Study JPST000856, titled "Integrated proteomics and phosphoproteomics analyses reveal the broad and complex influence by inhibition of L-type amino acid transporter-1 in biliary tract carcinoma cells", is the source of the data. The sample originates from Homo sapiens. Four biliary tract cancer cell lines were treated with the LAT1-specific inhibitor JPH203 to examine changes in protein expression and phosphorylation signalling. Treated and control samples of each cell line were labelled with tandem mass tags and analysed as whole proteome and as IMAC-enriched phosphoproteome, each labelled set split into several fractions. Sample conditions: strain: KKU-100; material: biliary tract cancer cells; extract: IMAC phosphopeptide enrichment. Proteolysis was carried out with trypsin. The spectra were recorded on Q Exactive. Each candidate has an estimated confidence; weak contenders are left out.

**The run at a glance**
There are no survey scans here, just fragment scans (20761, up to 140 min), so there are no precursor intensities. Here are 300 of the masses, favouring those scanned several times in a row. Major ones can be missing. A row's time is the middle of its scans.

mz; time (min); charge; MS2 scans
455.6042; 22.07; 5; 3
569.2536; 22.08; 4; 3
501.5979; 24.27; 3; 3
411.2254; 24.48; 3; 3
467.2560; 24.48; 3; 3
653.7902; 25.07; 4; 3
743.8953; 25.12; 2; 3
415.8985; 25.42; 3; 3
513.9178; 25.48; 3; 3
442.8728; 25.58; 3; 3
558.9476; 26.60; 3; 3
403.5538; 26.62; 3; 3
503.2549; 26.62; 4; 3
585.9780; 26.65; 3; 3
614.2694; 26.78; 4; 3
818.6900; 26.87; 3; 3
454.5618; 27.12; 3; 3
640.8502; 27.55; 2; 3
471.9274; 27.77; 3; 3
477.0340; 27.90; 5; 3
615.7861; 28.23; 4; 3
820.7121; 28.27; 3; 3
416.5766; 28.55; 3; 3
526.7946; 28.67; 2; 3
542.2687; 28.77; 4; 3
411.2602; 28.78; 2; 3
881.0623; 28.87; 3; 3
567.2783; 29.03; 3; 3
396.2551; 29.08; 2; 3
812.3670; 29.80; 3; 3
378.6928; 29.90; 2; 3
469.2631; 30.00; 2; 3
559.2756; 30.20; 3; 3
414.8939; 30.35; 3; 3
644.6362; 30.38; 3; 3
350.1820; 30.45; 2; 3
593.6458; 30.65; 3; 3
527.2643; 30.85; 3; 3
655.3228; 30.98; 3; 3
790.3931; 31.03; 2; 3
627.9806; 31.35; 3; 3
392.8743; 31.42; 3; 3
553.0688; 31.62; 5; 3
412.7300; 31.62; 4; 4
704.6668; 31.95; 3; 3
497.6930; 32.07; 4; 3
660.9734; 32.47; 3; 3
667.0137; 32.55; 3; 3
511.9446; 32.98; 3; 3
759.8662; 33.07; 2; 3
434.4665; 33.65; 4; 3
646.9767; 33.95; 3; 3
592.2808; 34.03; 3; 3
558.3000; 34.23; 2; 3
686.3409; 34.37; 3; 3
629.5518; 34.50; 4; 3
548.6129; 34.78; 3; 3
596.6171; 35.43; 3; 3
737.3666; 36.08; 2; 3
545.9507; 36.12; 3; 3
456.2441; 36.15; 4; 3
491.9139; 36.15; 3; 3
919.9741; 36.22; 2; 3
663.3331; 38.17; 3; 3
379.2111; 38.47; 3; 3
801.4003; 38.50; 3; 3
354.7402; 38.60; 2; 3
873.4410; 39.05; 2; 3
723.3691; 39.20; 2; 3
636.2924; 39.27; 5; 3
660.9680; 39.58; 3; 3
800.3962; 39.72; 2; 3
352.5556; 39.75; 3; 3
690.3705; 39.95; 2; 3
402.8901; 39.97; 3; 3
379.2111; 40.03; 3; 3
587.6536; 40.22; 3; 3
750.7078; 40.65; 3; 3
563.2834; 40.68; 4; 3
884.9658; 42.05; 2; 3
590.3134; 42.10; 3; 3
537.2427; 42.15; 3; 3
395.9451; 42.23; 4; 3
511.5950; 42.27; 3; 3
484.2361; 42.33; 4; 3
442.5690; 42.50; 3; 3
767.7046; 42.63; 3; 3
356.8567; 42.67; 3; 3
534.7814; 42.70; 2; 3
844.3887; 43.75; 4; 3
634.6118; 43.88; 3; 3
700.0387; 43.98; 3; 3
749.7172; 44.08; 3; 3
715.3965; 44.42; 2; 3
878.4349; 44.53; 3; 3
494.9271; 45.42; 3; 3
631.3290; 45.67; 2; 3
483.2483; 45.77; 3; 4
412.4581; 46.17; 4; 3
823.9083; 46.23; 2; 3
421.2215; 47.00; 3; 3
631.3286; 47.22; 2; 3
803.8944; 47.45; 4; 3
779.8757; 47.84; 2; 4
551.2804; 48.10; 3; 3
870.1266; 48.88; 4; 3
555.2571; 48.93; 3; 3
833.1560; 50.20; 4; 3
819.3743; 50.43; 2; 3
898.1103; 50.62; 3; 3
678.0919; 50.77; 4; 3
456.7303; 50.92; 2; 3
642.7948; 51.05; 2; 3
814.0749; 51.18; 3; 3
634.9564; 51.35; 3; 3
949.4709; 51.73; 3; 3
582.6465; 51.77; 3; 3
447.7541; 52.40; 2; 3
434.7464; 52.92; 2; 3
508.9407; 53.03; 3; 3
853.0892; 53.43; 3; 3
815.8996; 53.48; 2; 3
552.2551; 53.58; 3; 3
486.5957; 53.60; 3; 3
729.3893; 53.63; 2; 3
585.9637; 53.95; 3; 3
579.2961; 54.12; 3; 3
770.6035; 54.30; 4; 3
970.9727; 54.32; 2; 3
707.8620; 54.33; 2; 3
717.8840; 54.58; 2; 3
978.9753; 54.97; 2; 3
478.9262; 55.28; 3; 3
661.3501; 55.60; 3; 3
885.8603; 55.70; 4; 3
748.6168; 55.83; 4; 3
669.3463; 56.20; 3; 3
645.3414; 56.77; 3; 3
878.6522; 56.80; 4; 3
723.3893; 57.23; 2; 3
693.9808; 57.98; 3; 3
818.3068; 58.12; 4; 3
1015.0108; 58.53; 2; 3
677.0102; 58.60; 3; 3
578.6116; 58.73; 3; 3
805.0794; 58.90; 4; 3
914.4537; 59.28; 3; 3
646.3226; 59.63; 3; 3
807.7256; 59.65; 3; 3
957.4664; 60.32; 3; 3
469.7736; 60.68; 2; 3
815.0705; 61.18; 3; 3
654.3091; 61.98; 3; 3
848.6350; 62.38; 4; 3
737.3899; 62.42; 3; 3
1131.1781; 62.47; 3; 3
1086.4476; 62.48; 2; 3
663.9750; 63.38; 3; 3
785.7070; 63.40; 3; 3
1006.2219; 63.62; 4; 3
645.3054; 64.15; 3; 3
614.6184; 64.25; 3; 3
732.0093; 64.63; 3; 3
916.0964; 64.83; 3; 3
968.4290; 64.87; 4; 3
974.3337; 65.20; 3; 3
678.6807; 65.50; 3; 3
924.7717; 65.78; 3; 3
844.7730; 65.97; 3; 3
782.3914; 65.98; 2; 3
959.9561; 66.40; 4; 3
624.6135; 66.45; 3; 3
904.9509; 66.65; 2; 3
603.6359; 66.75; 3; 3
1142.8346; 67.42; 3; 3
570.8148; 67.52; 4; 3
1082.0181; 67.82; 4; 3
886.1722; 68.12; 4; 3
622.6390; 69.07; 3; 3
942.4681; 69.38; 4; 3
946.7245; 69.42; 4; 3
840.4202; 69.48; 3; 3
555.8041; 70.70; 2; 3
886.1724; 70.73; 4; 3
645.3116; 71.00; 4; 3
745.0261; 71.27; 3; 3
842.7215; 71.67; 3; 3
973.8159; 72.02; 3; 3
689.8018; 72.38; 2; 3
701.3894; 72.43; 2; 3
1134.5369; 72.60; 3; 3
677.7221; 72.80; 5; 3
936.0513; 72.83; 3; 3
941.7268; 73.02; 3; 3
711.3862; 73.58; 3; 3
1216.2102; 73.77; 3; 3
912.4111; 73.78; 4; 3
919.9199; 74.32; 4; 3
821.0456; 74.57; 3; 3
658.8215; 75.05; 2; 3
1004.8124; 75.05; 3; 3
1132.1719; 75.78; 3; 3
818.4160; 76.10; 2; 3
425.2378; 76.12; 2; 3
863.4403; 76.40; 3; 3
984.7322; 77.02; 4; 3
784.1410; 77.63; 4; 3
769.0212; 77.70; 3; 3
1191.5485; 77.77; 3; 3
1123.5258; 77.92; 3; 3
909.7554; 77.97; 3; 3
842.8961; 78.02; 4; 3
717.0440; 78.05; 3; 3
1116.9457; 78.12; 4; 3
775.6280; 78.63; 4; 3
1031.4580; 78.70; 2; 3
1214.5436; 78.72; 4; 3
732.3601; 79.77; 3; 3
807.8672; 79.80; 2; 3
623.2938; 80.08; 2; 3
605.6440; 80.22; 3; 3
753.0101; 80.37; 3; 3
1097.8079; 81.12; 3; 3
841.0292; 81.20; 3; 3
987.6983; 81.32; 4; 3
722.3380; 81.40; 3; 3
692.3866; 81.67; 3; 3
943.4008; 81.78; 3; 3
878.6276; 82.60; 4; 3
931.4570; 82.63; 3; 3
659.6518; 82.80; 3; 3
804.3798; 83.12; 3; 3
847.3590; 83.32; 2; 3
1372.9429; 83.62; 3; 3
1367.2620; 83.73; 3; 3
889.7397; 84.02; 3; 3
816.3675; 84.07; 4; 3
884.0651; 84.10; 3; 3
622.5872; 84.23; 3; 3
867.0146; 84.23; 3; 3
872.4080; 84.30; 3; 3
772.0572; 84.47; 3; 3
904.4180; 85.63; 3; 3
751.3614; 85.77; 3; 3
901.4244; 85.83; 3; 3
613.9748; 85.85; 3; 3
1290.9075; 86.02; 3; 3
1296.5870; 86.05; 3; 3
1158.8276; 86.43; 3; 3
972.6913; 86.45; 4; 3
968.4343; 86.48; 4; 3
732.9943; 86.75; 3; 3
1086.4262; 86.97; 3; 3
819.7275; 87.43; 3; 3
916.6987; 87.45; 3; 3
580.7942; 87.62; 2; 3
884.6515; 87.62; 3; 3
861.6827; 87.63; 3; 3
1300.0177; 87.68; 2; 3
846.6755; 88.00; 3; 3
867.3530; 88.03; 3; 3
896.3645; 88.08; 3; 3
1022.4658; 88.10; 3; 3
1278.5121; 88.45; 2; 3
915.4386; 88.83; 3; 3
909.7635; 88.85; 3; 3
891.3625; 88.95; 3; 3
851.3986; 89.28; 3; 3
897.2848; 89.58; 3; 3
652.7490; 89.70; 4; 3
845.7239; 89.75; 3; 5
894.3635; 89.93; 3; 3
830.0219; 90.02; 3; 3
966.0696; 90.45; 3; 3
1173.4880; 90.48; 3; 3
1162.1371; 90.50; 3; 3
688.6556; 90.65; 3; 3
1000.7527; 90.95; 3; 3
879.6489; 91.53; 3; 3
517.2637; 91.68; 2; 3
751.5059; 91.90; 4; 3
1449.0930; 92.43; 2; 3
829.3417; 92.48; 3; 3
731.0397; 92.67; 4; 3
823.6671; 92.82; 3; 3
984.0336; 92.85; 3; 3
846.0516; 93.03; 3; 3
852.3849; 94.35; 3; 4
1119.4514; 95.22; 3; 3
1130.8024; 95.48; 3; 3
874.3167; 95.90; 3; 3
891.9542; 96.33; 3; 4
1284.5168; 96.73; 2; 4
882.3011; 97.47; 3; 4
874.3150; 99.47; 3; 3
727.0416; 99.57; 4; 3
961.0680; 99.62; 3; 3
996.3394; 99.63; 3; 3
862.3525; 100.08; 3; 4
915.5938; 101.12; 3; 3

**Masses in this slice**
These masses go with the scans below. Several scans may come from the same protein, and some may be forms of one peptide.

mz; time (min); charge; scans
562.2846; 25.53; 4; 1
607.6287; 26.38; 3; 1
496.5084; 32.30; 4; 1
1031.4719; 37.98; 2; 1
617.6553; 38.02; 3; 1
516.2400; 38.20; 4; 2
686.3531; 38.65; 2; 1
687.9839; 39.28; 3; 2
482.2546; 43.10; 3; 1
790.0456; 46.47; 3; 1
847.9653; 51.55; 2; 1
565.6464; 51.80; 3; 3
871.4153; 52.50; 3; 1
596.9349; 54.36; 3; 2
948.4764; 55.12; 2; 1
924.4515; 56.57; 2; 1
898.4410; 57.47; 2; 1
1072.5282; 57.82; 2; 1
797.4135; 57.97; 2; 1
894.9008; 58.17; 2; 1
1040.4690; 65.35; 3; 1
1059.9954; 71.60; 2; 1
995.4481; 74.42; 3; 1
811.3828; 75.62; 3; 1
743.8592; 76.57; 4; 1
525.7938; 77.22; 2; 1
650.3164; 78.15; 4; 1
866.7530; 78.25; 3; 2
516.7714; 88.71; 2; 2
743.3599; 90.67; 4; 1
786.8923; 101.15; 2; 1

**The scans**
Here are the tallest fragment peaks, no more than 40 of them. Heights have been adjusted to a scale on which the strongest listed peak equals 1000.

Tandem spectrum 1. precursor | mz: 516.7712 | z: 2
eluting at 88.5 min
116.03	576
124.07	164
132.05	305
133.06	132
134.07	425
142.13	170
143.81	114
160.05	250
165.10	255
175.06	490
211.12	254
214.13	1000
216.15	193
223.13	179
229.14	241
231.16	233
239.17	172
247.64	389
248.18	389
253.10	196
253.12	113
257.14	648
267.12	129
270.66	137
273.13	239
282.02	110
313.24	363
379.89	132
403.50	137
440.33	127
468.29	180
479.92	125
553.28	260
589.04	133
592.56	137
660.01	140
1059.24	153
Match: no peptide assigned

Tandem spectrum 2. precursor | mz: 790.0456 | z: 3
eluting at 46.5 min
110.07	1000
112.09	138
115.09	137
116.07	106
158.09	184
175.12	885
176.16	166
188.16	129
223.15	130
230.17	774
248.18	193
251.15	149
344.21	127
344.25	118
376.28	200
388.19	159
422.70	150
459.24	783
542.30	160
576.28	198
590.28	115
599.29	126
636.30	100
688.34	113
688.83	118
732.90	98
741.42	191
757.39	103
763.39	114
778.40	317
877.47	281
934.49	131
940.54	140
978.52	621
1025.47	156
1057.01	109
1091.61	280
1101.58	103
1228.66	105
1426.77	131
Match: [TMT6plex]-NDC[Carbamidomethyl]RS[Phospho]PTHLTVSSTNTLR - very high
Fragment ions:
175.12 → y1
778.40 → y7
877.47 → y8
978.52 → y9
1091.61 → y10
1228.66 → y11
1426.77 → y13
344.21 → b1
459.24 → b2
388.19 → b4++
158.09 → y1-NH3
422.70 → b5-H3PO4++
590.28 → b8-H3PO4++
757.39 → prec-H3PO4+++
223.15 → int HL-CO
251.15 → int HL
110.07 → immonium H
112.09 → immonium R-NH3
230.17 → tag ion

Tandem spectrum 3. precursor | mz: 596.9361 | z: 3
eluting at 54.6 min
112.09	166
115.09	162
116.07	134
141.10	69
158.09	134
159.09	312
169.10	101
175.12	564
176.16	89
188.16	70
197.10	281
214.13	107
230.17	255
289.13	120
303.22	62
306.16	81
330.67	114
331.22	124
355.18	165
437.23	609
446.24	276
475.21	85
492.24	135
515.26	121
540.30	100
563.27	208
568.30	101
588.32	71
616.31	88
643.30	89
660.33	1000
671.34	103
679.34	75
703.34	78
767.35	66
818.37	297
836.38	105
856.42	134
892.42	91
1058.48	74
Match: [TMT6plex]-TDS[Phospho]TSDGRPAWMR - high; alternatively [TMT6plex]-TDST[Phospho]SDGRPAWMR - very low
The fragments leave the site open.
Fragment ions under the best match:
175.12 → y1
306.16 → y2
492.24 → y3
563.27 → y4
660.33 → y5
330.67 → y5++
437.23 → y7++
331.22 → b1
446.24 → b2
158.09 → y1-NH3
289.13 → y2-NH3
475.21 → y3-NH3
643.30 → y5-NH3
856.42 → y7-NH3
1058.48 → y9-NH3
515.26 → b3-H3PO4
616.31 → b4-H3PO4
703.34 → b5-H3PO4
818.37 → b6-H3PO4
303.22 → a1
141.10 → int PA-CO
169.10 → int PA
214.13 → int GR
355.18 → int PAW
112.09 → immonium R-NH3
159.09 → immonium W
230.17 → tag ion

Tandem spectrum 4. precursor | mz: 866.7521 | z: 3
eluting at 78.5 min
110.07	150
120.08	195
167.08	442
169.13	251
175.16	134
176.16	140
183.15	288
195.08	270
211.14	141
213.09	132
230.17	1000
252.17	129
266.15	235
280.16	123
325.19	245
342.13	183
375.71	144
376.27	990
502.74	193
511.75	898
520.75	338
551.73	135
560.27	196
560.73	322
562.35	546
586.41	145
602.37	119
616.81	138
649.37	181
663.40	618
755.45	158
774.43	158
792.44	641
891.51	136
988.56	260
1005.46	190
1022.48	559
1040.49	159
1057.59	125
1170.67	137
Match: [TMT6plex]-HRGS[Phospho]EEDPLLS[Phospho]PVETWK[TMT6plex] - very high
Fragment ions:
376.27 → y1
562.35 → y2
663.40 → y3
792.44 → y4
891.51 → y5
988.56 → y6
560.73 → b7++
774.43 → y4-H2O
1057.59 → y7-H3PO4
1170.67 → y8-H3PO4
649.37 → b4-H3PO4
325.19 → b4-H3PO4++
1022.48 → b7-H3PO4
511.75 → b7-H3PO4++
551.73 → b7-H2O++
560.27 → b8-H3PO4++
616.81 → b9-H3PO4++
183.15 → int PL-CO
211.14 → int PL
213.09 → int DP
342.13 → int EDP
110.07 → immonium H
230.17 → tag ion

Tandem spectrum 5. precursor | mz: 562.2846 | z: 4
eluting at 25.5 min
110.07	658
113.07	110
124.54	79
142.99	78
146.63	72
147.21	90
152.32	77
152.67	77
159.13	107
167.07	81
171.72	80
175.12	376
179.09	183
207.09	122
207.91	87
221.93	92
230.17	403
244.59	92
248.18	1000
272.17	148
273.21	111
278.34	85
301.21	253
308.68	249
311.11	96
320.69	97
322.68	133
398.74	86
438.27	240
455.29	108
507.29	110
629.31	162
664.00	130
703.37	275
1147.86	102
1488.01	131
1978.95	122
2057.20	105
Match: unknown

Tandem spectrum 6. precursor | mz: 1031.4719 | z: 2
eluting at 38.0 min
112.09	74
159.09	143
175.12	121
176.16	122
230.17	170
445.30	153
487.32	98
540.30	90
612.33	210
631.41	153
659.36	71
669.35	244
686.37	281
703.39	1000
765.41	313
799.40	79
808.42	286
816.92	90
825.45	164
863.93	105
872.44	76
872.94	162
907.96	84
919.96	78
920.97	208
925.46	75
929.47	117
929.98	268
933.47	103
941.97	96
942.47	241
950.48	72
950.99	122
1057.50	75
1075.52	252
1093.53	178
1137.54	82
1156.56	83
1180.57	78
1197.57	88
Match: [TMT6plex]-TRTDSTS[Phospho]DGRPAWM[Oxidation]R - very low; alternatively [TMT6plex]-TRTDST[Phospho]SDGRPAWM[Oxidation]R - very low; alternatively [TMT6plex]-TRTDS[Phospho]TSDGRPAWM[Oxidation]R - very low
The fragments leave the site open.
Fragment ions under the best match:
175.12 → y1
487.32 → b2
703.39 → b4
612.33 → y5-CH4SO
825.45 → y7-CH4SO
872.44 → y7-NH3
686.37 → b4-NH3
1075.52 → b8-H3PO4
112.09 → immonium R-NH3
159.09 → immonium W
230.17 → tag ion

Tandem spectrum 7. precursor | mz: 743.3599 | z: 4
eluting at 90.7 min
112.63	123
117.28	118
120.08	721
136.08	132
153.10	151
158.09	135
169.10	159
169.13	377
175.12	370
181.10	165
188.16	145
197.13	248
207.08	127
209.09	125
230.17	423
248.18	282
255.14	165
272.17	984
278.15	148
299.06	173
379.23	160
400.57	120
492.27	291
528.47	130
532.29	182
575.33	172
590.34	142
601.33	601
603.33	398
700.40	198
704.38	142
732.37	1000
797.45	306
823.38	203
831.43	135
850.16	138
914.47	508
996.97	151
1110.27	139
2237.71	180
Match: [TMT6plex]-TNSAEVT[Phospho]PPVLSVMGEAT[Phospho]PVSIEPR - moderate; alternatively [TMT6plex]-TNSAEVT[Phospho]PPVLS[Phospho]VMGEATPVSIEPR - very low
The fragments leave the site open.
Fragment ions under the best match:
175.12 → y1
272.17 → y2
601.33 → y5
700.40 → y6
797.45 → y7
532.29 → b3
603.33 → b4
732.37 → b5
831.43 → b6
158.09 → y1-NH3
255.14 → y2-NH3
914.47 → b7-H3PO4
575.33 → a4
704.38 → a5
169.13 → int PV-CO
197.13 → int PV
230.17 → tag ion

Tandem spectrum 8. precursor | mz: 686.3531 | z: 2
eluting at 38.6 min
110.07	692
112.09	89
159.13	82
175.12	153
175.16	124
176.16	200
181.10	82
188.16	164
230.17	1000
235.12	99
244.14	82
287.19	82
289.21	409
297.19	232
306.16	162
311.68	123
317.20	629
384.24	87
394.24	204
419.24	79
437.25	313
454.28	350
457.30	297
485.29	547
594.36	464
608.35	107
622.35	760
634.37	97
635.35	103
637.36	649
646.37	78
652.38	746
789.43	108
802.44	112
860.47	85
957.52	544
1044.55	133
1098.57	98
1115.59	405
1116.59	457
Match: [TMT6plex]-SPAHPTPLS[Phospho]R - high; alternatively [TMT6plex]-SPAHPT[Phospho]PLSR - very low
The fragments leave the site open.
Fragment ions under the best match:
175.12 → y1
317.20 → b1
485.29 → b3
622.35 → b4
244.14 → y2-H3PO4
454.28 → y4-H3PO4
652.38 → y6-H3PO4
789.43 → y7-H3PO4
860.47 → y8-H3PO4
957.52 → y9-H3PO4
802.44 → b6-H2O
289.21 → a1
457.30 → a3
594.36 → a4
637.36 → prec-H3PO4++
235.12 → int HP
306.16 → int PAH
110.07 → immonium H
112.09 → immonium R-NH3
230.17 → tag ion

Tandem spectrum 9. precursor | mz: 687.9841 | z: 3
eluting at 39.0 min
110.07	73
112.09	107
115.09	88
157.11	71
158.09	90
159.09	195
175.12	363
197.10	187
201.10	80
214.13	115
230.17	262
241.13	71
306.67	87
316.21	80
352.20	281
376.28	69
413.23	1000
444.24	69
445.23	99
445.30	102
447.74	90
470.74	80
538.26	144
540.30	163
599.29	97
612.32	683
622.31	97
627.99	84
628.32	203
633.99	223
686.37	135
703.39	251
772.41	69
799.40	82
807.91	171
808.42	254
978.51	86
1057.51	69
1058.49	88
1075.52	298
Match: [TMT6plex]-TRTDS[Phospho]TSDGRPAWM[Oxidation]R - low; alternatively [TMT6plex]-TRTDSTS[Phospho]DGRPAWM[Oxidation]R - very low; alternatively [TMT6plex]-TRTDST[Phospho]SDGRPAWM[Oxidation]R - very low
The fragments leave the site open.
Fragment ions under the best match:
175.12 → y1
445.23 → y7++
703.39 → b4
352.20 → b4++
157.11 → y1-H2O
158.09 → y1-NH3
444.24 → y3-CH4SO
612.32 → y5-CH4SO
413.23 → y7-CH4SO++
686.37 → b4-NH3
772.41 → b5-H3PO4
1075.52 → b8-H3PO4
538.26 → b8-H3PO4++
112.09 → immonium R-NH3
159.09 → immonium W
230.17 → tag ion

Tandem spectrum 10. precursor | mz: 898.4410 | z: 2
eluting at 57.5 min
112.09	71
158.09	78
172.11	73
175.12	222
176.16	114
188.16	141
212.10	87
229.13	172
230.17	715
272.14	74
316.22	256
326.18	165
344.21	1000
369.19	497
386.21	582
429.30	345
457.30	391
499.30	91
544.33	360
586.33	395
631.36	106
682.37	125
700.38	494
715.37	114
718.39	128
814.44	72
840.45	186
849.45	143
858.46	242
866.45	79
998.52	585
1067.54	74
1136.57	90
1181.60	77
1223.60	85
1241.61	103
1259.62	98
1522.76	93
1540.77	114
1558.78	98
Match: [TMT6plex]-NISSS[Phospho]PSVESLPGGR - high; alternatively [TMT6plex]-NISSSPS[Phospho]VESLPGGR - very low
The fragments leave the site open.
Fragment ions under the best match:
175.12 → y1
386.21 → y4
499.30 → y5
586.33 → y6
715.37 → y7
814.44 → y8
998.52 → y10
344.21 → b1
457.30 → b2
544.33 → b3
631.36 → b4
158.09 → y1-NH3
272.14 → y3-NH3
369.19 → y4-NH3
1067.54 → y11-H3PO4
1241.61 → y13-H3PO4
700.38 → b5-H3PO4
316.22 → a1
429.30 → a2
849.45 → prec-H3PO4++
212.10 → int PGG
112.09 → immonium R-NH3
230.17 → tag ion

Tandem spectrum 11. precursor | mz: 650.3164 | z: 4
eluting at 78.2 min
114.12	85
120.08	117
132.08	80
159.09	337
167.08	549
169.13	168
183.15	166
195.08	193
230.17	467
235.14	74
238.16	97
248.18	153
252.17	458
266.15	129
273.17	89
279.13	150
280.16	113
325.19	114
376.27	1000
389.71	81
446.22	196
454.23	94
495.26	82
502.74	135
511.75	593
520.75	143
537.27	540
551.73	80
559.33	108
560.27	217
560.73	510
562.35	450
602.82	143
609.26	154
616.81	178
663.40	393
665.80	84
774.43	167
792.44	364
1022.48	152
Same neutral mass as scan 4, in a different charge state and at about the same time. The peaks in common include scan 4's b7++, y1, y2, y3 and y4.
Match: [TMT6plex]-HRGS[Phospho]EEDPLLS[Phospho]PVETWK[TMT6plex] - very high
Fragment ions:
376.27 → y1
562.35 → y2
663.40 → y3
792.44 → y4
560.73 → b7++
609.26 → b8++
665.80 → b9++
273.17 → y2-NH3++
774.43 → y4-H2O
325.19 → b4-H3PO4++
389.71 → b5-H3PO4++
454.23 → b6-H3PO4++
1022.48 → b7-H3PO4
511.75 → b7-H3PO4++
551.73 → b7-H2O++
560.27 → b8-H3PO4++
616.81 → b9-H3PO4++
159.09 → immonium W
230.17 → tag ion

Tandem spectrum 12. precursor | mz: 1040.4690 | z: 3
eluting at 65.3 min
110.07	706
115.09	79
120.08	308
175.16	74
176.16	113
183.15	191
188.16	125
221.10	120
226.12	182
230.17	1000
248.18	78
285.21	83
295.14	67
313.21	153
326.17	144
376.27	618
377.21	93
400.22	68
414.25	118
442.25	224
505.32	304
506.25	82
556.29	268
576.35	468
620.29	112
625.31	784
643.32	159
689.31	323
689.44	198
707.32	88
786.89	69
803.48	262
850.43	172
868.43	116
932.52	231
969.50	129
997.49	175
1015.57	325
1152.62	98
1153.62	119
Match: [TMT6plex]-M[Oxidation]ENS[Phospho]PQFPIDGC[Carbamidomethyl]TTHM[Oxidation]ENLAEK[TMT6plex] - low; alternatively [TMT6plex]-M[Oxidation]ENSPQFPIDGC[Carbamidomethyl]TT[Phospho]HM[Oxidation]ENLAEK[TMT6plex] - very low; alternatively [TMT6plex]-M[Oxidation]ENSPQFPIDGC[Carbamidomethyl]T[Phospho]THM[Oxidation]ENLAEK[TMT6plex] - very low
The fragments leave the site open.
Fragment ions under the best match:
376.27 → y1
505.32 → y2
576.35 → y3
689.44 → y4
803.48 → y5
932.52 → y6
377.21 → b1
506.25 → b2
620.29 → b3
1152.62 → y8-CH4SO
442.25 → b2-CH4SO
556.29 → b3-CH4SO
689.31 → b4-H3PO4
226.12 → int PQ
326.17 → int PID
110.07 → immonium H
120.08 → immonium F
230.17 → tag ion
1153.62 → y8-CH4SO 13C

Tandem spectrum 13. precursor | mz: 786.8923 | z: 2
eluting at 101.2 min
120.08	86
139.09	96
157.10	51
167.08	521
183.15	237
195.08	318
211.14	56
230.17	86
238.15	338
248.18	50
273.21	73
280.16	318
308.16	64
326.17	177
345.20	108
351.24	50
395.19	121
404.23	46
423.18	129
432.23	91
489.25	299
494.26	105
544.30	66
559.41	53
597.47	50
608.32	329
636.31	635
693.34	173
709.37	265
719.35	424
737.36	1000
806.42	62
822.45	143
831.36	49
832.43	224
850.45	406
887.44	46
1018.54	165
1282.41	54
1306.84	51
Match: [TMT6plex]-DSGFTIVS[Phospho]PLDI - very high
Fragment ions:
345.20 → b1
432.23 → b2
489.25 → b3
636.31 → b4
737.36 → b5
850.45 → b6
719.35 → b5-H2O
832.43 → b6-H2O
1018.54 → b8-H3PO4
404.23 → a2
608.32 → a4
709.37 → a5
822.45 → a6
183.15 → int PL-CO
211.14 → int PL
326.17 → int PLD
120.08 → immonium F
230.17 → tag ion

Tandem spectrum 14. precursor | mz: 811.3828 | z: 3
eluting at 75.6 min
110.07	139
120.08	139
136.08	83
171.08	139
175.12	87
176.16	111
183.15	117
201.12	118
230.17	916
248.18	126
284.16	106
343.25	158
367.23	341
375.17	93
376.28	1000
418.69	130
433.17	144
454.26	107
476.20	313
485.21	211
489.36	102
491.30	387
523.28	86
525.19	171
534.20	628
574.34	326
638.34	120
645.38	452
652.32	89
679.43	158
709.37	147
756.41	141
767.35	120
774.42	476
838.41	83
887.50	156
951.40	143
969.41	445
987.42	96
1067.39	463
Match: [TMT6plex]-HSS[Phospho]EDSDITSLIEAM[Oxidation]DK[TMT6plex] - high; alternatively [TMT6plex]-HS[Phospho]SEDSDITSLIEAM[Oxidation]DK[TMT6plex] - very low
The fragments leave the site open.
Fragment ions under the best match:
376.28 → y1
491.30 → y2
638.34 → y3
709.37 → y4
838.41 → y5
367.23 → b1
454.26 → b2
433.17 → b5++
1067.39 → b7
534.20 → b7++
574.34 → y3-CH4SO
645.38 → y4-CH4SO
774.42 → y5-CH4SO
887.50 → y6-CH4SO
523.28 → b3-H3PO4
652.32 → b4-H3PO4
767.35 → b5-H3PO4
969.41 → b7-H3PO4
485.21 → b7-H3PO4++
525.19 → b7-H2O++
201.12 → int SL
110.07 → immonium H
230.17 → tag ion

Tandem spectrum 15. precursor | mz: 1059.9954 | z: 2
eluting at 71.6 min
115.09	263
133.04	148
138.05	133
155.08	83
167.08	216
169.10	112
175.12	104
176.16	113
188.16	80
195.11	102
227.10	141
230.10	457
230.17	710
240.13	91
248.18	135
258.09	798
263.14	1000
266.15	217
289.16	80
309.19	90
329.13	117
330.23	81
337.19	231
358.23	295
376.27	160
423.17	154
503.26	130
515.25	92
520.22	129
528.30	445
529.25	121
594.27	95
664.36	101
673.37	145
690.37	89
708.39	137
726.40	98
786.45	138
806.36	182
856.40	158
Match: [TMT6plex]-QTS[Phospho]PTPASPSPPAAPC[Carbamidomethyl]PF - low; alternatively [TMT6plex]-QTSPTPAS[Phospho]PSPPAAPC[Carbamidomethyl]PF - very low; alternatively [TMT6plex]-QTSPT[Phospho]PASPSPPAAPC[Carbamidomethyl]PF - very low
The fragments leave the site open.
Fragment ions under the best match:
263.14 → y2
423.17 → y3
520.22 → y4
856.40 → y8
358.23 → b1
528.30 → b3-H3PO4
726.40 → b5-H3PO4
806.36 → b5-H2O
330.23 → a1
240.13 → int PAA
266.15 → int PPA
329.13 → int APC[Carbamidomethyl]
337.19 → int PPAA
594.27 → int PPAAPC[Carbamidomethyl]
133.04 → immonium C(cam)
230.17 → tag ion

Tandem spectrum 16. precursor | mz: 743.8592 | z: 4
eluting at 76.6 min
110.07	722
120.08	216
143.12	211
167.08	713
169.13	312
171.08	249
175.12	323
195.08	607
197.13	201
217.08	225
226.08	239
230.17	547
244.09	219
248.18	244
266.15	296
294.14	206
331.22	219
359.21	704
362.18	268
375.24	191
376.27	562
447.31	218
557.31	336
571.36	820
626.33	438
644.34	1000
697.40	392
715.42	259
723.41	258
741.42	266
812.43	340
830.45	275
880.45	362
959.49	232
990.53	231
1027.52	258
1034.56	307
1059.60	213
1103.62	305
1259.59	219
Match: [TMT6plex]-EPTSVSENEGISTIPS[Phospho]PVTS[Phospho]PVLSR - low; alternatively [TMT6plex]-EPTSVSENEGISTIPS[Phospho]PVT[Phospho]SPVLSR - very low; alternatively [TMT6plex]-EPTSVSENEGIST[Phospho]IPSPVTS[Phospho]PVLSR - very low
The fragments leave the site open.
Fragment ions under the best match:
175.12 → y1
375.24 → y3
571.36 → y5
359.21 → b1
557.31 → b3
644.34 → b4
830.45 → b6
959.49 → b7
1259.59 → b10
741.42 → y7-H3PO4
626.33 → b4-H2O
812.43 → b6-H2O
331.22 → a1
230.17 → tag ion

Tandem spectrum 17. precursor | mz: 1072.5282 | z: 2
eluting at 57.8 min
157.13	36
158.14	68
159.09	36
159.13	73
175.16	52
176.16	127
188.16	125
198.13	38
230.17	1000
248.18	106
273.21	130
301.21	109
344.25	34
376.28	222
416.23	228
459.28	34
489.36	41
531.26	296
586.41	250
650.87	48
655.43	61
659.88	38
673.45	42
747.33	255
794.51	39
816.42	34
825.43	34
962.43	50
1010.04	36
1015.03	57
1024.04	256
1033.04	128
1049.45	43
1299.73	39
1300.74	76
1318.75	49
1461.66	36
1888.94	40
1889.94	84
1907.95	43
Match: [TMT6plex]-ADDTDSQSWRS[Phospho]PLK[TMT6plex] - high; alternatively [TMT6plex]-ADDTDSQS[Phospho]WRSPLK[TMT6plex] - very low
The fragments leave the site open.
Fragment ions under the best match:
376.28 → y1
489.36 → y2
586.41 → y3
301.21 → b1
416.23 → b2
531.26 → b3
747.33 → b5
962.43 → b7
1049.45 → b8
655.43 → y4-H3PO4
1299.73 → y9-H3PO4
273.21 → a1
159.09 → immonium W
230.17 → tag ion

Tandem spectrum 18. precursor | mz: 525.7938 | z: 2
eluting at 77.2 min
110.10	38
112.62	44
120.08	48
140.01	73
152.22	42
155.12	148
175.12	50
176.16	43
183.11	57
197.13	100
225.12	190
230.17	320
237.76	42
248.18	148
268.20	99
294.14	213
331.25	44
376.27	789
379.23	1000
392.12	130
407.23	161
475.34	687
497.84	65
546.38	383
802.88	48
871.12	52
Match: [Acetyl]-AS[Phospho]VVPVK[TMT6plex] - very low
Fragment ions:
376.27 → y1
475.34 → y2
230.17 → tag ion

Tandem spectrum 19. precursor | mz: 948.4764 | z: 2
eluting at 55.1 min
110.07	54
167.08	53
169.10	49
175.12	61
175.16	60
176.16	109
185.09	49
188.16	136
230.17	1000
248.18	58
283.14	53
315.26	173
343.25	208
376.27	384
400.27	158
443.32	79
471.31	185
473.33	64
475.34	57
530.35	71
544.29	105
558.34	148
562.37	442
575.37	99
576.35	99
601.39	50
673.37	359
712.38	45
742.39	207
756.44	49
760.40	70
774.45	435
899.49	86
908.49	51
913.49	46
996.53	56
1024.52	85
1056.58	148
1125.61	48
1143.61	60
Match: no peptide assigned

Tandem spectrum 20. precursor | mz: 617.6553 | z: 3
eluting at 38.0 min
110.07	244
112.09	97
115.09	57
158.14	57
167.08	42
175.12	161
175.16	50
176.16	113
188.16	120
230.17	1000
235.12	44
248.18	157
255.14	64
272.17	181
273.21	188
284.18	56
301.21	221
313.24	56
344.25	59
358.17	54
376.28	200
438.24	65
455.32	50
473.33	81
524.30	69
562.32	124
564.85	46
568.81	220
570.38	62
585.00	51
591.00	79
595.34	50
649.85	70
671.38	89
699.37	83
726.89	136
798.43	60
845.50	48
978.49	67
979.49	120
Match: [TMT6plex]-APGS[Phospho]AGGQASEK[TMT6plex]PR - high
Fragment ions:
175.12 → y1
272.17 → y2
845.50 → y5
301.21 → b1
255.14 → y2-NH3
649.85 → y11-H3PO4++
726.89 → y13-H3PO4++
524.30 → b4-H3PO4
595.34 → b5-H3PO4
273.21 → a1
585.00 → prec-H3PO4+++
112.09 → immonium R-NH3
230.17 → tag ion

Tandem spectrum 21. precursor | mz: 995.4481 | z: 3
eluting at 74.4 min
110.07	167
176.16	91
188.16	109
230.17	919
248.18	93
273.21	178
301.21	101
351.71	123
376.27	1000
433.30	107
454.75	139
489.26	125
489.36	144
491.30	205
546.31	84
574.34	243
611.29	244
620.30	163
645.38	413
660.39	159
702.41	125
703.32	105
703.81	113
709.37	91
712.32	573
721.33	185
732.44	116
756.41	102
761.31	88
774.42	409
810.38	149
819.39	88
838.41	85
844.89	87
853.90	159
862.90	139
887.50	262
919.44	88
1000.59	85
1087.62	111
Match: [TMT6plex]-ASSARHS[Phospho]SEDSDITS[Phospho]LIEAM[Oxidation]DK[TMT6plex] - very low; alternatively [TMT6plex]-ASSARHS[Phospho]SEDSDIT[Phospho]SLIEAM[Oxidation]DK[TMT6plex] - very low; alternatively [TMT6plex]-ASSARHS[Phospho]SEDS[Phospho]DITSLIEAM[Oxidation]DK[TMT6plex] - very low
The fragments leave the site open.
Fragment ions under the best match:
376.27 → y1
491.30 → y2
709.37 → y4
838.41 → y5
301.21 → b1
546.31 → b4
702.41 → b5
351.71 → b5++
574.34 → y3-CH4SO
645.38 → y4-CH4SO
774.42 → y5-CH4SO
887.50 → y6-CH4SO
1000.59 → y7-CH4SO
454.75 → b7-H3PO4++
620.30 → b10-H3PO4++
721.33 → b12-H3PO4++
761.31 → b12-H2O++
273.21 → a1
110.07 → immonium H
230.17 → tag ion

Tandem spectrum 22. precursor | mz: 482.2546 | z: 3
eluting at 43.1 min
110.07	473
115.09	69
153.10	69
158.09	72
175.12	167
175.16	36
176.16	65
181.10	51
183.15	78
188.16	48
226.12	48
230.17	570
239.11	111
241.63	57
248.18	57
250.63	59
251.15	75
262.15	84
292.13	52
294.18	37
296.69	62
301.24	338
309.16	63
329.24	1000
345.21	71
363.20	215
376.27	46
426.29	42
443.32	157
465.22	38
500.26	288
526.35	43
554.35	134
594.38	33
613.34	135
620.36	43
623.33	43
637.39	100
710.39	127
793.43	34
Match: [TMT6plex]-VPQT[Phospho]PLHTSR - very high
Fragment ions:
175.12 → y1
262.15 → y2
363.20 → y3
500.26 → y4
250.63 → y4++
613.34 → y5
710.39 → y6
329.24 → b1
426.29 → b2
554.35 → b3
158.09 → y1-NH3
241.63 → y4-H2O++
793.43 → y7-H3PO4
637.39 → b4-H3PO4
301.24 → a1
526.35 → a3
226.12 → int PQ
239.11 → int HT
251.15 → int LH
110.07 → immonium H
230.17 → tag ion

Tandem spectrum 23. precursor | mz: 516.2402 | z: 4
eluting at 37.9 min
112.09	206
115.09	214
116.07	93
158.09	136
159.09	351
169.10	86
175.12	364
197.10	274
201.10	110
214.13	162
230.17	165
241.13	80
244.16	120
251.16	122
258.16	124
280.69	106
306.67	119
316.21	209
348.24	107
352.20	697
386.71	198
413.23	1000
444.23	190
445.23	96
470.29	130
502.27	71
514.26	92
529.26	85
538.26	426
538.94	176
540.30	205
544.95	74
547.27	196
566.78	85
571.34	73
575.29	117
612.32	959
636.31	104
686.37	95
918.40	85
Match: [TMT6plex]-TRTDS[Phospho]TSDGRPAWM[Oxidation]R - moderate; alternatively [TMT6plex]-TRTDSTS[Phospho]DGRPAWM[Oxidation]R - very low
The fragments leave the site open.
Fragment ions under the best match:
175.12 → y1
445.23 → y7++
244.16 → b2++
352.20 → b4++
158.09 → y1-NH3
258.16 → y2-CH4SO
444.23 → y3-CH4SO
612.32 → y5-CH4SO
413.23 → y7-CH4SO++
470.29 → b2-NH3
571.34 → b3-NH3
686.37 → b4-NH3
386.71 → b5-H3PO4++
538.26 → b8-H3PO4++
566.78 → b9-H3PO4++
112.09 → immonium R-NH3
159.09 → immonium W
230.17 → tag ion

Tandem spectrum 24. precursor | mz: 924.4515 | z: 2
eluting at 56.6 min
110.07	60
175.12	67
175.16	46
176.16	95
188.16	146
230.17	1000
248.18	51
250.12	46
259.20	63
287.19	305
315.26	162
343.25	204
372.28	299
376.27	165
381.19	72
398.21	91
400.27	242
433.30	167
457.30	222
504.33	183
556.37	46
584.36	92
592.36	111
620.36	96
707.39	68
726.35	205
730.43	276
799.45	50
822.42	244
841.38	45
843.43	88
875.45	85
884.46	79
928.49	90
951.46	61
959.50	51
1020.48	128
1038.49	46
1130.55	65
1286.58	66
Match: [TMT6plex]-LNYSDES[Phospho]PEAGK[TMT6plex] - high
Fragment ions:
376.27 → y1
433.30 → y2
504.33 → y3
730.43 → y5
343.25 → b1
457.30 → b2
620.36 → b3
707.39 → b4
822.42 → b5
951.46 → b6
799.45 → y6-H3PO4
928.49 → y7-H3PO4
1130.55 → y9-H3PO4
1020.48 → b7-H3PO4
315.26 → a1
592.36 → a3
875.45 → prec-H3PO4++
230.17 → tag ion

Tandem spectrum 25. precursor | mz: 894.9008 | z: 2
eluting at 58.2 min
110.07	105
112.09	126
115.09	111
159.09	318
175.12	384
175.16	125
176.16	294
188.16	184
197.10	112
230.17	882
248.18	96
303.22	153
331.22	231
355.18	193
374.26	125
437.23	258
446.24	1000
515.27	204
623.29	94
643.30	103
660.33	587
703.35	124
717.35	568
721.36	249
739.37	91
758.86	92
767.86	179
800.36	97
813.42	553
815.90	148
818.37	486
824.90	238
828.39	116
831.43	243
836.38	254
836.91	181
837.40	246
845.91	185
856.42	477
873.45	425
Same neutral mass as scan 3, in a different charge state, but 4 min later. Recurring here: that scan's b1, b2, y1, y5 and y7++.
Match: [TMT6plex]-TDS[Phospho]TSDGRPAWMR - moderate; alternatively [TMT6plex]-TDSTS[Phospho]DGRPAWMR - very low; alternatively [TMT6plex]-TDST[Phospho]SDGRPAWMR - very low
The fragments leave the site open.
Fragment ions under the best match:
175.12 → y1
660.33 → y5
873.45 → y7
437.23 → y7++
331.22 → b1
446.24 → b2
643.30 → y5-NH3
856.42 → y7-NH3
623.29 → y11-H3PO4++
515.27 → b3-H3PO4
703.35 → b5-H3PO4
818.37 → b6-H3PO4
758.86 → b12-H3PO4++
303.22 → a1
845.91 → prec-H3PO4++
355.18 → int PAW
112.09 → immonium R-NH3
159.09 → immonium W
230.17 → tag ion

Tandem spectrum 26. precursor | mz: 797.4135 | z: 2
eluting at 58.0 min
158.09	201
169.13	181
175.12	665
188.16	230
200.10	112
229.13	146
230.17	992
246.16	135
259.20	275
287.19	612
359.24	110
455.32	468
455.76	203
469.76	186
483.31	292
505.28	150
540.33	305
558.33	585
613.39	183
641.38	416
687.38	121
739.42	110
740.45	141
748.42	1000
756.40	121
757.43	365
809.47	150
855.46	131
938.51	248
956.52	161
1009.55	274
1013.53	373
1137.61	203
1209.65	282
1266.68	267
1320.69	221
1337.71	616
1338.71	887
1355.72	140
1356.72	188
Match: [TMT6plex]-GPVGTVS[Phospho]EAQLAR - very high
Fragment ions:
175.12 → y1
246.16 → y2
359.24 → y3
558.33 → y5
687.38 → y6
287.19 → b1
483.31 → b3
540.33 → b4
641.38 → b5
740.45 → b6
158.09 → y1-NH3
229.13 → y2-NH3
756.40 → y7-H3PO4
855.46 → y8-H3PO4
956.52 → y9-H3PO4
1013.53 → y10-H3PO4
1209.65 → y12-H3PO4
809.47 → b7-H3PO4
938.51 → b8-H3PO4
1009.55 → b9-H3PO4
1137.61 → b10-H3PO4
259.20 → a1
455.32 → a3
613.39 → a5
748.42 → prec-H3PO4++
200.10 → int AQ
230.17 → tag ion

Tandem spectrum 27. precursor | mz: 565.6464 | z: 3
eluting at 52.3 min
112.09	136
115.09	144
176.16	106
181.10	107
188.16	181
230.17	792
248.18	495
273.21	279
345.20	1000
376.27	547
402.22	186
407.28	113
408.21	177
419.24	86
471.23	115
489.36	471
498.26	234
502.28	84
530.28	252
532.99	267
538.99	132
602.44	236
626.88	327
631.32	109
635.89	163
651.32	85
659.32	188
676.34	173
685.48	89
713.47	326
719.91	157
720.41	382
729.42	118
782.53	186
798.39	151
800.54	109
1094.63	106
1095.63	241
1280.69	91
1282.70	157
Match: [TMT6plex]-DGQERPT[Phospho]ILK[TMT6plex] - very high
Fragment ions:
376.27 → y1
489.36 → y2
602.44 → y3
345.20 → b1
402.22 → b2
530.28 → b3
659.32 → b4
408.21 → b5++
685.48 → y4-H3PO4
782.53 → y5-H3PO4
626.88 → y9-H3PO4++
798.39 → b5-NH3
498.26 → b7-H3PO4++
651.32 → b9-H2O++
502.28 → a3
631.32 → a4
532.99 → prec-H3PO4+++
471.23 → int GQER
112.09 → immonium R-NH3
230.17 → tag ion

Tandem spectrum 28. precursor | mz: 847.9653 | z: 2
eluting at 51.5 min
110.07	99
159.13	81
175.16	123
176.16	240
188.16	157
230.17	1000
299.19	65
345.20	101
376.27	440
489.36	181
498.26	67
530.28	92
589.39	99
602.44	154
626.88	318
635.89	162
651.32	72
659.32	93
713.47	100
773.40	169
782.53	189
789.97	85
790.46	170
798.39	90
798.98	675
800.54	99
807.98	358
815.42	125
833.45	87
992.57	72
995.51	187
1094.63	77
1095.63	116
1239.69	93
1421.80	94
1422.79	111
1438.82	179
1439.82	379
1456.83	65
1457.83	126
Same neutral mass as scan 27, at another charge. Shared peaks include scan 27's b1, b3, b4, y1, y2 and y3.
Match: [TMT6plex]-DGQERPT[Phospho]ILK[TMT6plex] - very high
Fragment ions:
376.27 → y1
489.36 → y2
602.44 → y3
345.20 → b1
530.28 → b3
659.32 → b4
815.42 → b5
782.53 → y5-H3PO4
626.88 → y9-H3PO4++
798.39 → b5-NH3
995.51 → b7-H3PO4
498.26 → b7-H3PO4++
651.32 → b9-H2O++
798.98 → prec-H3PO4++
230.17 → tag ion

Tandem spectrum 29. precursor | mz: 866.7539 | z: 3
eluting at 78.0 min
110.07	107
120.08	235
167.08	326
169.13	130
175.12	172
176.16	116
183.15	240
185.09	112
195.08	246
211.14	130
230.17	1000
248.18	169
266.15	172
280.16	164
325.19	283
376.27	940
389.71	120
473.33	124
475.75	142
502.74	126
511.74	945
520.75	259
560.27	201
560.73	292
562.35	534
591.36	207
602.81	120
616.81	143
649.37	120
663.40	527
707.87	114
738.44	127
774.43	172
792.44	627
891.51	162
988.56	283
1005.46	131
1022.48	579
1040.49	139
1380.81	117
The same neutral mass as scan 11, in a different charge state and at about the same time. Recurring here: that scan's b7++, y1, y2, y3 and y4.
Match: [TMT6plex]-HRGS[Phospho]EEDPLLS[Phospho]PVETWK[TMT6plex] - very high
Fragment ions:
376.27 → y1
562.35 → y2
663.40 → y3
792.44 → y4
891.51 → y5
988.56 → y6
560.73 → b7++
774.43 → y4-H2O
1380.81 → y10-H3PO4
649.37 → b4-H3PO4
325.19 → b4-H3PO4++
389.71 → b5-H3PO4++
1022.48 → b7-H3PO4
511.74 → b7-H3PO4++
560.27 → b8-H3PO4++
616.81 → b9-H3PO4++
183.15 → int PL-CO
211.14 → int PL
110.07 → immonium H
230.17 → tag ion

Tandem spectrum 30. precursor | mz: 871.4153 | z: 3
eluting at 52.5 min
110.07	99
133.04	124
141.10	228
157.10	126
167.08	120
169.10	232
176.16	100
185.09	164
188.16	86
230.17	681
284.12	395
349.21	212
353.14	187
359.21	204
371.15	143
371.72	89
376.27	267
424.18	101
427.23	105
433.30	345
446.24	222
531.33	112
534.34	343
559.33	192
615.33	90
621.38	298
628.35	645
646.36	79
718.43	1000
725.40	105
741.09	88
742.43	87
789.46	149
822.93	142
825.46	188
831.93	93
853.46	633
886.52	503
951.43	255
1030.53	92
Match: [TMT6plex]-ESIS[Phospho]PQPADSAC[Carbamidomethyl]SSPAPSTGK[TMT6plex] - very high
Fragment ions:
376.27 → y1
433.30 → y2
534.34 → y3
621.38 → y4
718.43 → y5
789.46 → y6
886.52 → y7
359.21 → b1
446.24 → b2
559.33 → b3
951.43 → b6
628.35 → b4-H3PO4
725.40 → b5-H3PO4
853.46 → b6-H3PO4
531.33 → a3
141.10 → int PA-CO
157.10 → int SP-CO
167.08 → int SP-H2O
169.10 → int PA
185.09 → int SP
284.12 → int PAD
371.15 → int PADS
133.04 → immonium C(cam)
230.17 → tag ion

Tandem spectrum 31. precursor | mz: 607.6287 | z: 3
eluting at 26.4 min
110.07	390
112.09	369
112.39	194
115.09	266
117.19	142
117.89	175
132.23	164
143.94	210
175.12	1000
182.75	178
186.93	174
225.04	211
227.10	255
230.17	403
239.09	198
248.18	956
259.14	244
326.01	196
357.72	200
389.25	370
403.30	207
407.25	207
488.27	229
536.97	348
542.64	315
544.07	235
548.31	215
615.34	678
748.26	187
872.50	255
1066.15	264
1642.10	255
Match: no confident match

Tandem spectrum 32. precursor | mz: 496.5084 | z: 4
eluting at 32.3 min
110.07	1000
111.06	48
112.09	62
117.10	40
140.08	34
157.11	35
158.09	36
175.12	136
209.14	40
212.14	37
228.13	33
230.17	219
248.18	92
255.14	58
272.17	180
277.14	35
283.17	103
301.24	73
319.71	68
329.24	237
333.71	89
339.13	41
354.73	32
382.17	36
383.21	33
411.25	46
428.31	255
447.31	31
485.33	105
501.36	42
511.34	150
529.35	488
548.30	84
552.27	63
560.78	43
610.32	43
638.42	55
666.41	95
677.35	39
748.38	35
Match: [TMT6plex]-VVTHVQS[Phospho]GTAEHRPR - low; alternatively [TMT6plex]-VVTHVQSGT[Phospho]AEHRPR - very low
The fragments leave the site open.
Fragment ions under the best match:
175.12 → y1
272.17 → y2
283.17 → y4++
383.21 → y6++
329.24 → b1
428.31 → b2
529.35 → b3
666.41 → b4
333.71 → b4++
157.11 → y1-H2O
158.09 → y1-NH3
255.14 → y2-NH3
411.25 → y3-NH3
548.30 → y4-NH3
677.35 → y5-NH3
748.38 → y6-NH3
560.78 → y10-H3PO4++
610.32 → y11-H3PO4++
511.34 → b3-H2O
301.24 → a1
501.36 → a3
638.42 → a4
228.13 → int VQ
110.07 → immonium H
112.09 → immonium R-NH3
230.17 → tag ion

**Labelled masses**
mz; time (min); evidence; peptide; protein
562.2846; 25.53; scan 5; unknown; -
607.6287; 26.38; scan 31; unknown; -
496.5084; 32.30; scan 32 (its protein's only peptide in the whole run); [TMT6plex]-VVTHVQS[Phospho]GTAEHRPR (site uncertain); TANC1 (rests on one peptide)
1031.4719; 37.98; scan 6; [TMT6plex]-TRTDSTS[Phospho]DGRPAWM[Oxidation]R (site uncertain); DYNC1H1
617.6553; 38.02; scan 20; [TMT6plex]-APGS[Phospho]AGGQASEK[TMT6plex]PR; MIDEAS
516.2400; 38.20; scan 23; [TMT6plex]-TRTDS[Phospho]TSDGRPAWM[Oxidation]R (site uncertain); DYNC1H1
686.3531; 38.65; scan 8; [TMT6plex]-SPAHPTPLS[Phospho]R (site uncertain); CNNM4
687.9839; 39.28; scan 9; [TMT6plex]-TRTDS[Phospho]TSDGRPAWM[Oxidation]R (site uncertain); DYNC1H1
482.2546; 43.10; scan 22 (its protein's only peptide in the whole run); [TMT6plex]-VPQT[Phospho]PLHTSR; MAPKAPK2 (rests on one peptide)
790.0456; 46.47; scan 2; [TMT6plex]-NDC[Carbamidomethyl]RS[Phospho]PTHLTVSSTNTLR; JMJD1C
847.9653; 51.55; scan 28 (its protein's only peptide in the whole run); [TMT6plex]-DGQERPT[Phospho]ILK[TMT6plex]; SLC22A5 (rests on one peptide)
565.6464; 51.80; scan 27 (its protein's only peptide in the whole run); [TMT6plex]-DGQERPT[Phospho]ILK[TMT6plex]; SLC22A5 (rests on one peptide)
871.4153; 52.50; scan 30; [TMT6plex]-ESIS[Phospho]PQPADSAC[Carbamidomethyl]SSPAPSTGK[TMT6plex]; SENP6
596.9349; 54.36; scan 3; [TMT6plex]-TDS[Phospho]TSDGRPAWMR (site uncertain); DYNC1H1
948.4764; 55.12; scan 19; unknown; -
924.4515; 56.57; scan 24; [TMT6plex]-LNYSDES[Phospho]PEAGK[TMT6plex]; SENP6
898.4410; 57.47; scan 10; [TMT6plex]-NISSS[Phospho]PSVESLPGGR (site uncertain); TBC1D5
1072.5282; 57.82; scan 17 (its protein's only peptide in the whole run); [TMT6plex]-ADDTDSQSWRS[Phospho]PLK[TMT6plex] (site uncertain); FLNB (rests on one peptide)
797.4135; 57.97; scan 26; [TMT6plex]-GPVGTVS[Phospho]EAQLAR; MYOF
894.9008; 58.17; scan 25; [TMT6plex]-TDS[Phospho]TSDGRPAWMR (site uncertain); DYNC1H1
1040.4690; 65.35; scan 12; [TMT6plex]-M[Oxidation]ENS[Phospho]PQFPIDGC[Carbamidomethyl]TTHM[Oxidation]ENLAEK[TMT6plex] (site uncertain); CNNM4
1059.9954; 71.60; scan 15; [TMT6plex]-QTS[Phospho]PTPASPSPPAAPC[Carbamidomethyl]PF (only a guess); TMEM131, if the peptide is right
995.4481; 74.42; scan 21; [TMT6plex]-ASSARHS[Phospho]SEDSDITS[Phospho]LIEAM[Oxidation]DK[TMT6plex] (site uncertain); TMEM131
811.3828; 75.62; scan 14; [TMT6plex]-HSS[Phospho]EDSDITSLIEAM[Oxidation]DK[TMT6plex] (site uncertain); TMEM131
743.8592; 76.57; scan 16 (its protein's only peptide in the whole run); [TMT6plex]-EPTSVSENEGISTIPS[Phospho]PVTS[Phospho]PVLSR (uncertain); DDHD1, if the peptide is right (rests on one peptide)
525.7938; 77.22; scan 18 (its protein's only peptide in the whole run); [Acetyl]-AS[Phospho]VVPVK[TMT6plex] (only a guess); ATP5MF, if the peptide is right (rests on one peptide)
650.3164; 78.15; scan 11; [TMT6plex]-HRGS[Phospho]EEDPLLS[Phospho]PVETWK[TMT6plex]; ARHGAP5
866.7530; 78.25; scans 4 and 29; [TMT6plex]-HRGS[Phospho]EEDPLLS[Phospho]PVETWK[TMT6plex]; ARHGAP5
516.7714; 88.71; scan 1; unknown; -
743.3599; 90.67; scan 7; [TMT6plex]-TNSAEVT[Phospho]PPVLSVMGEAT[Phospho]PVSIEPR (site uncertain); MIDEAS
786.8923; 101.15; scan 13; [TMT6plex]-DSGFTIVS[Phospho]PLDI; TBC1D5

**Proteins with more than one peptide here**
- Scans 3, 6, 9, 23 and 25: 2 peptides of Cytoplasmic dynein 1 heavy chain 1 (DYNC1H1, Q14204). These scans cover residues 4364-4378 of its 4646 residues.
- Scans 7 and 20: 2 peptides of Mitotic deacetylase-associated SANT domain protein (MIDEAS, Q6PJG2). These scans cover residues 698-722 and 993-1006 of its 1045 residues.
- Scans 8 and 12: 2 peptides of Metal transporter CNNM4 (CNNM4, Q6P4Q7). These scans cover residues 652-661 and 725-746 of its 775 residues.
- Scans 10 and 13: 2 peptides of TBC1 domain family member 5 (TBC1D5, Q92609). These scans cover residues 535-549 and 784-795 of its 795 residues.
- Scans 14 and 21: 2 peptides of Transmembrane protein 131 (TMEM131, Q92545). These scans cover residues 1335-1356 of its 1883 residues. Scan 15 may belong here too.
- Scans 24 and 30: 2 peptides of Sentrin-specific protease 6 (SENP6, Q9GZR1). These scans cover residues 349-369 and 913-924 of its 1112 residues.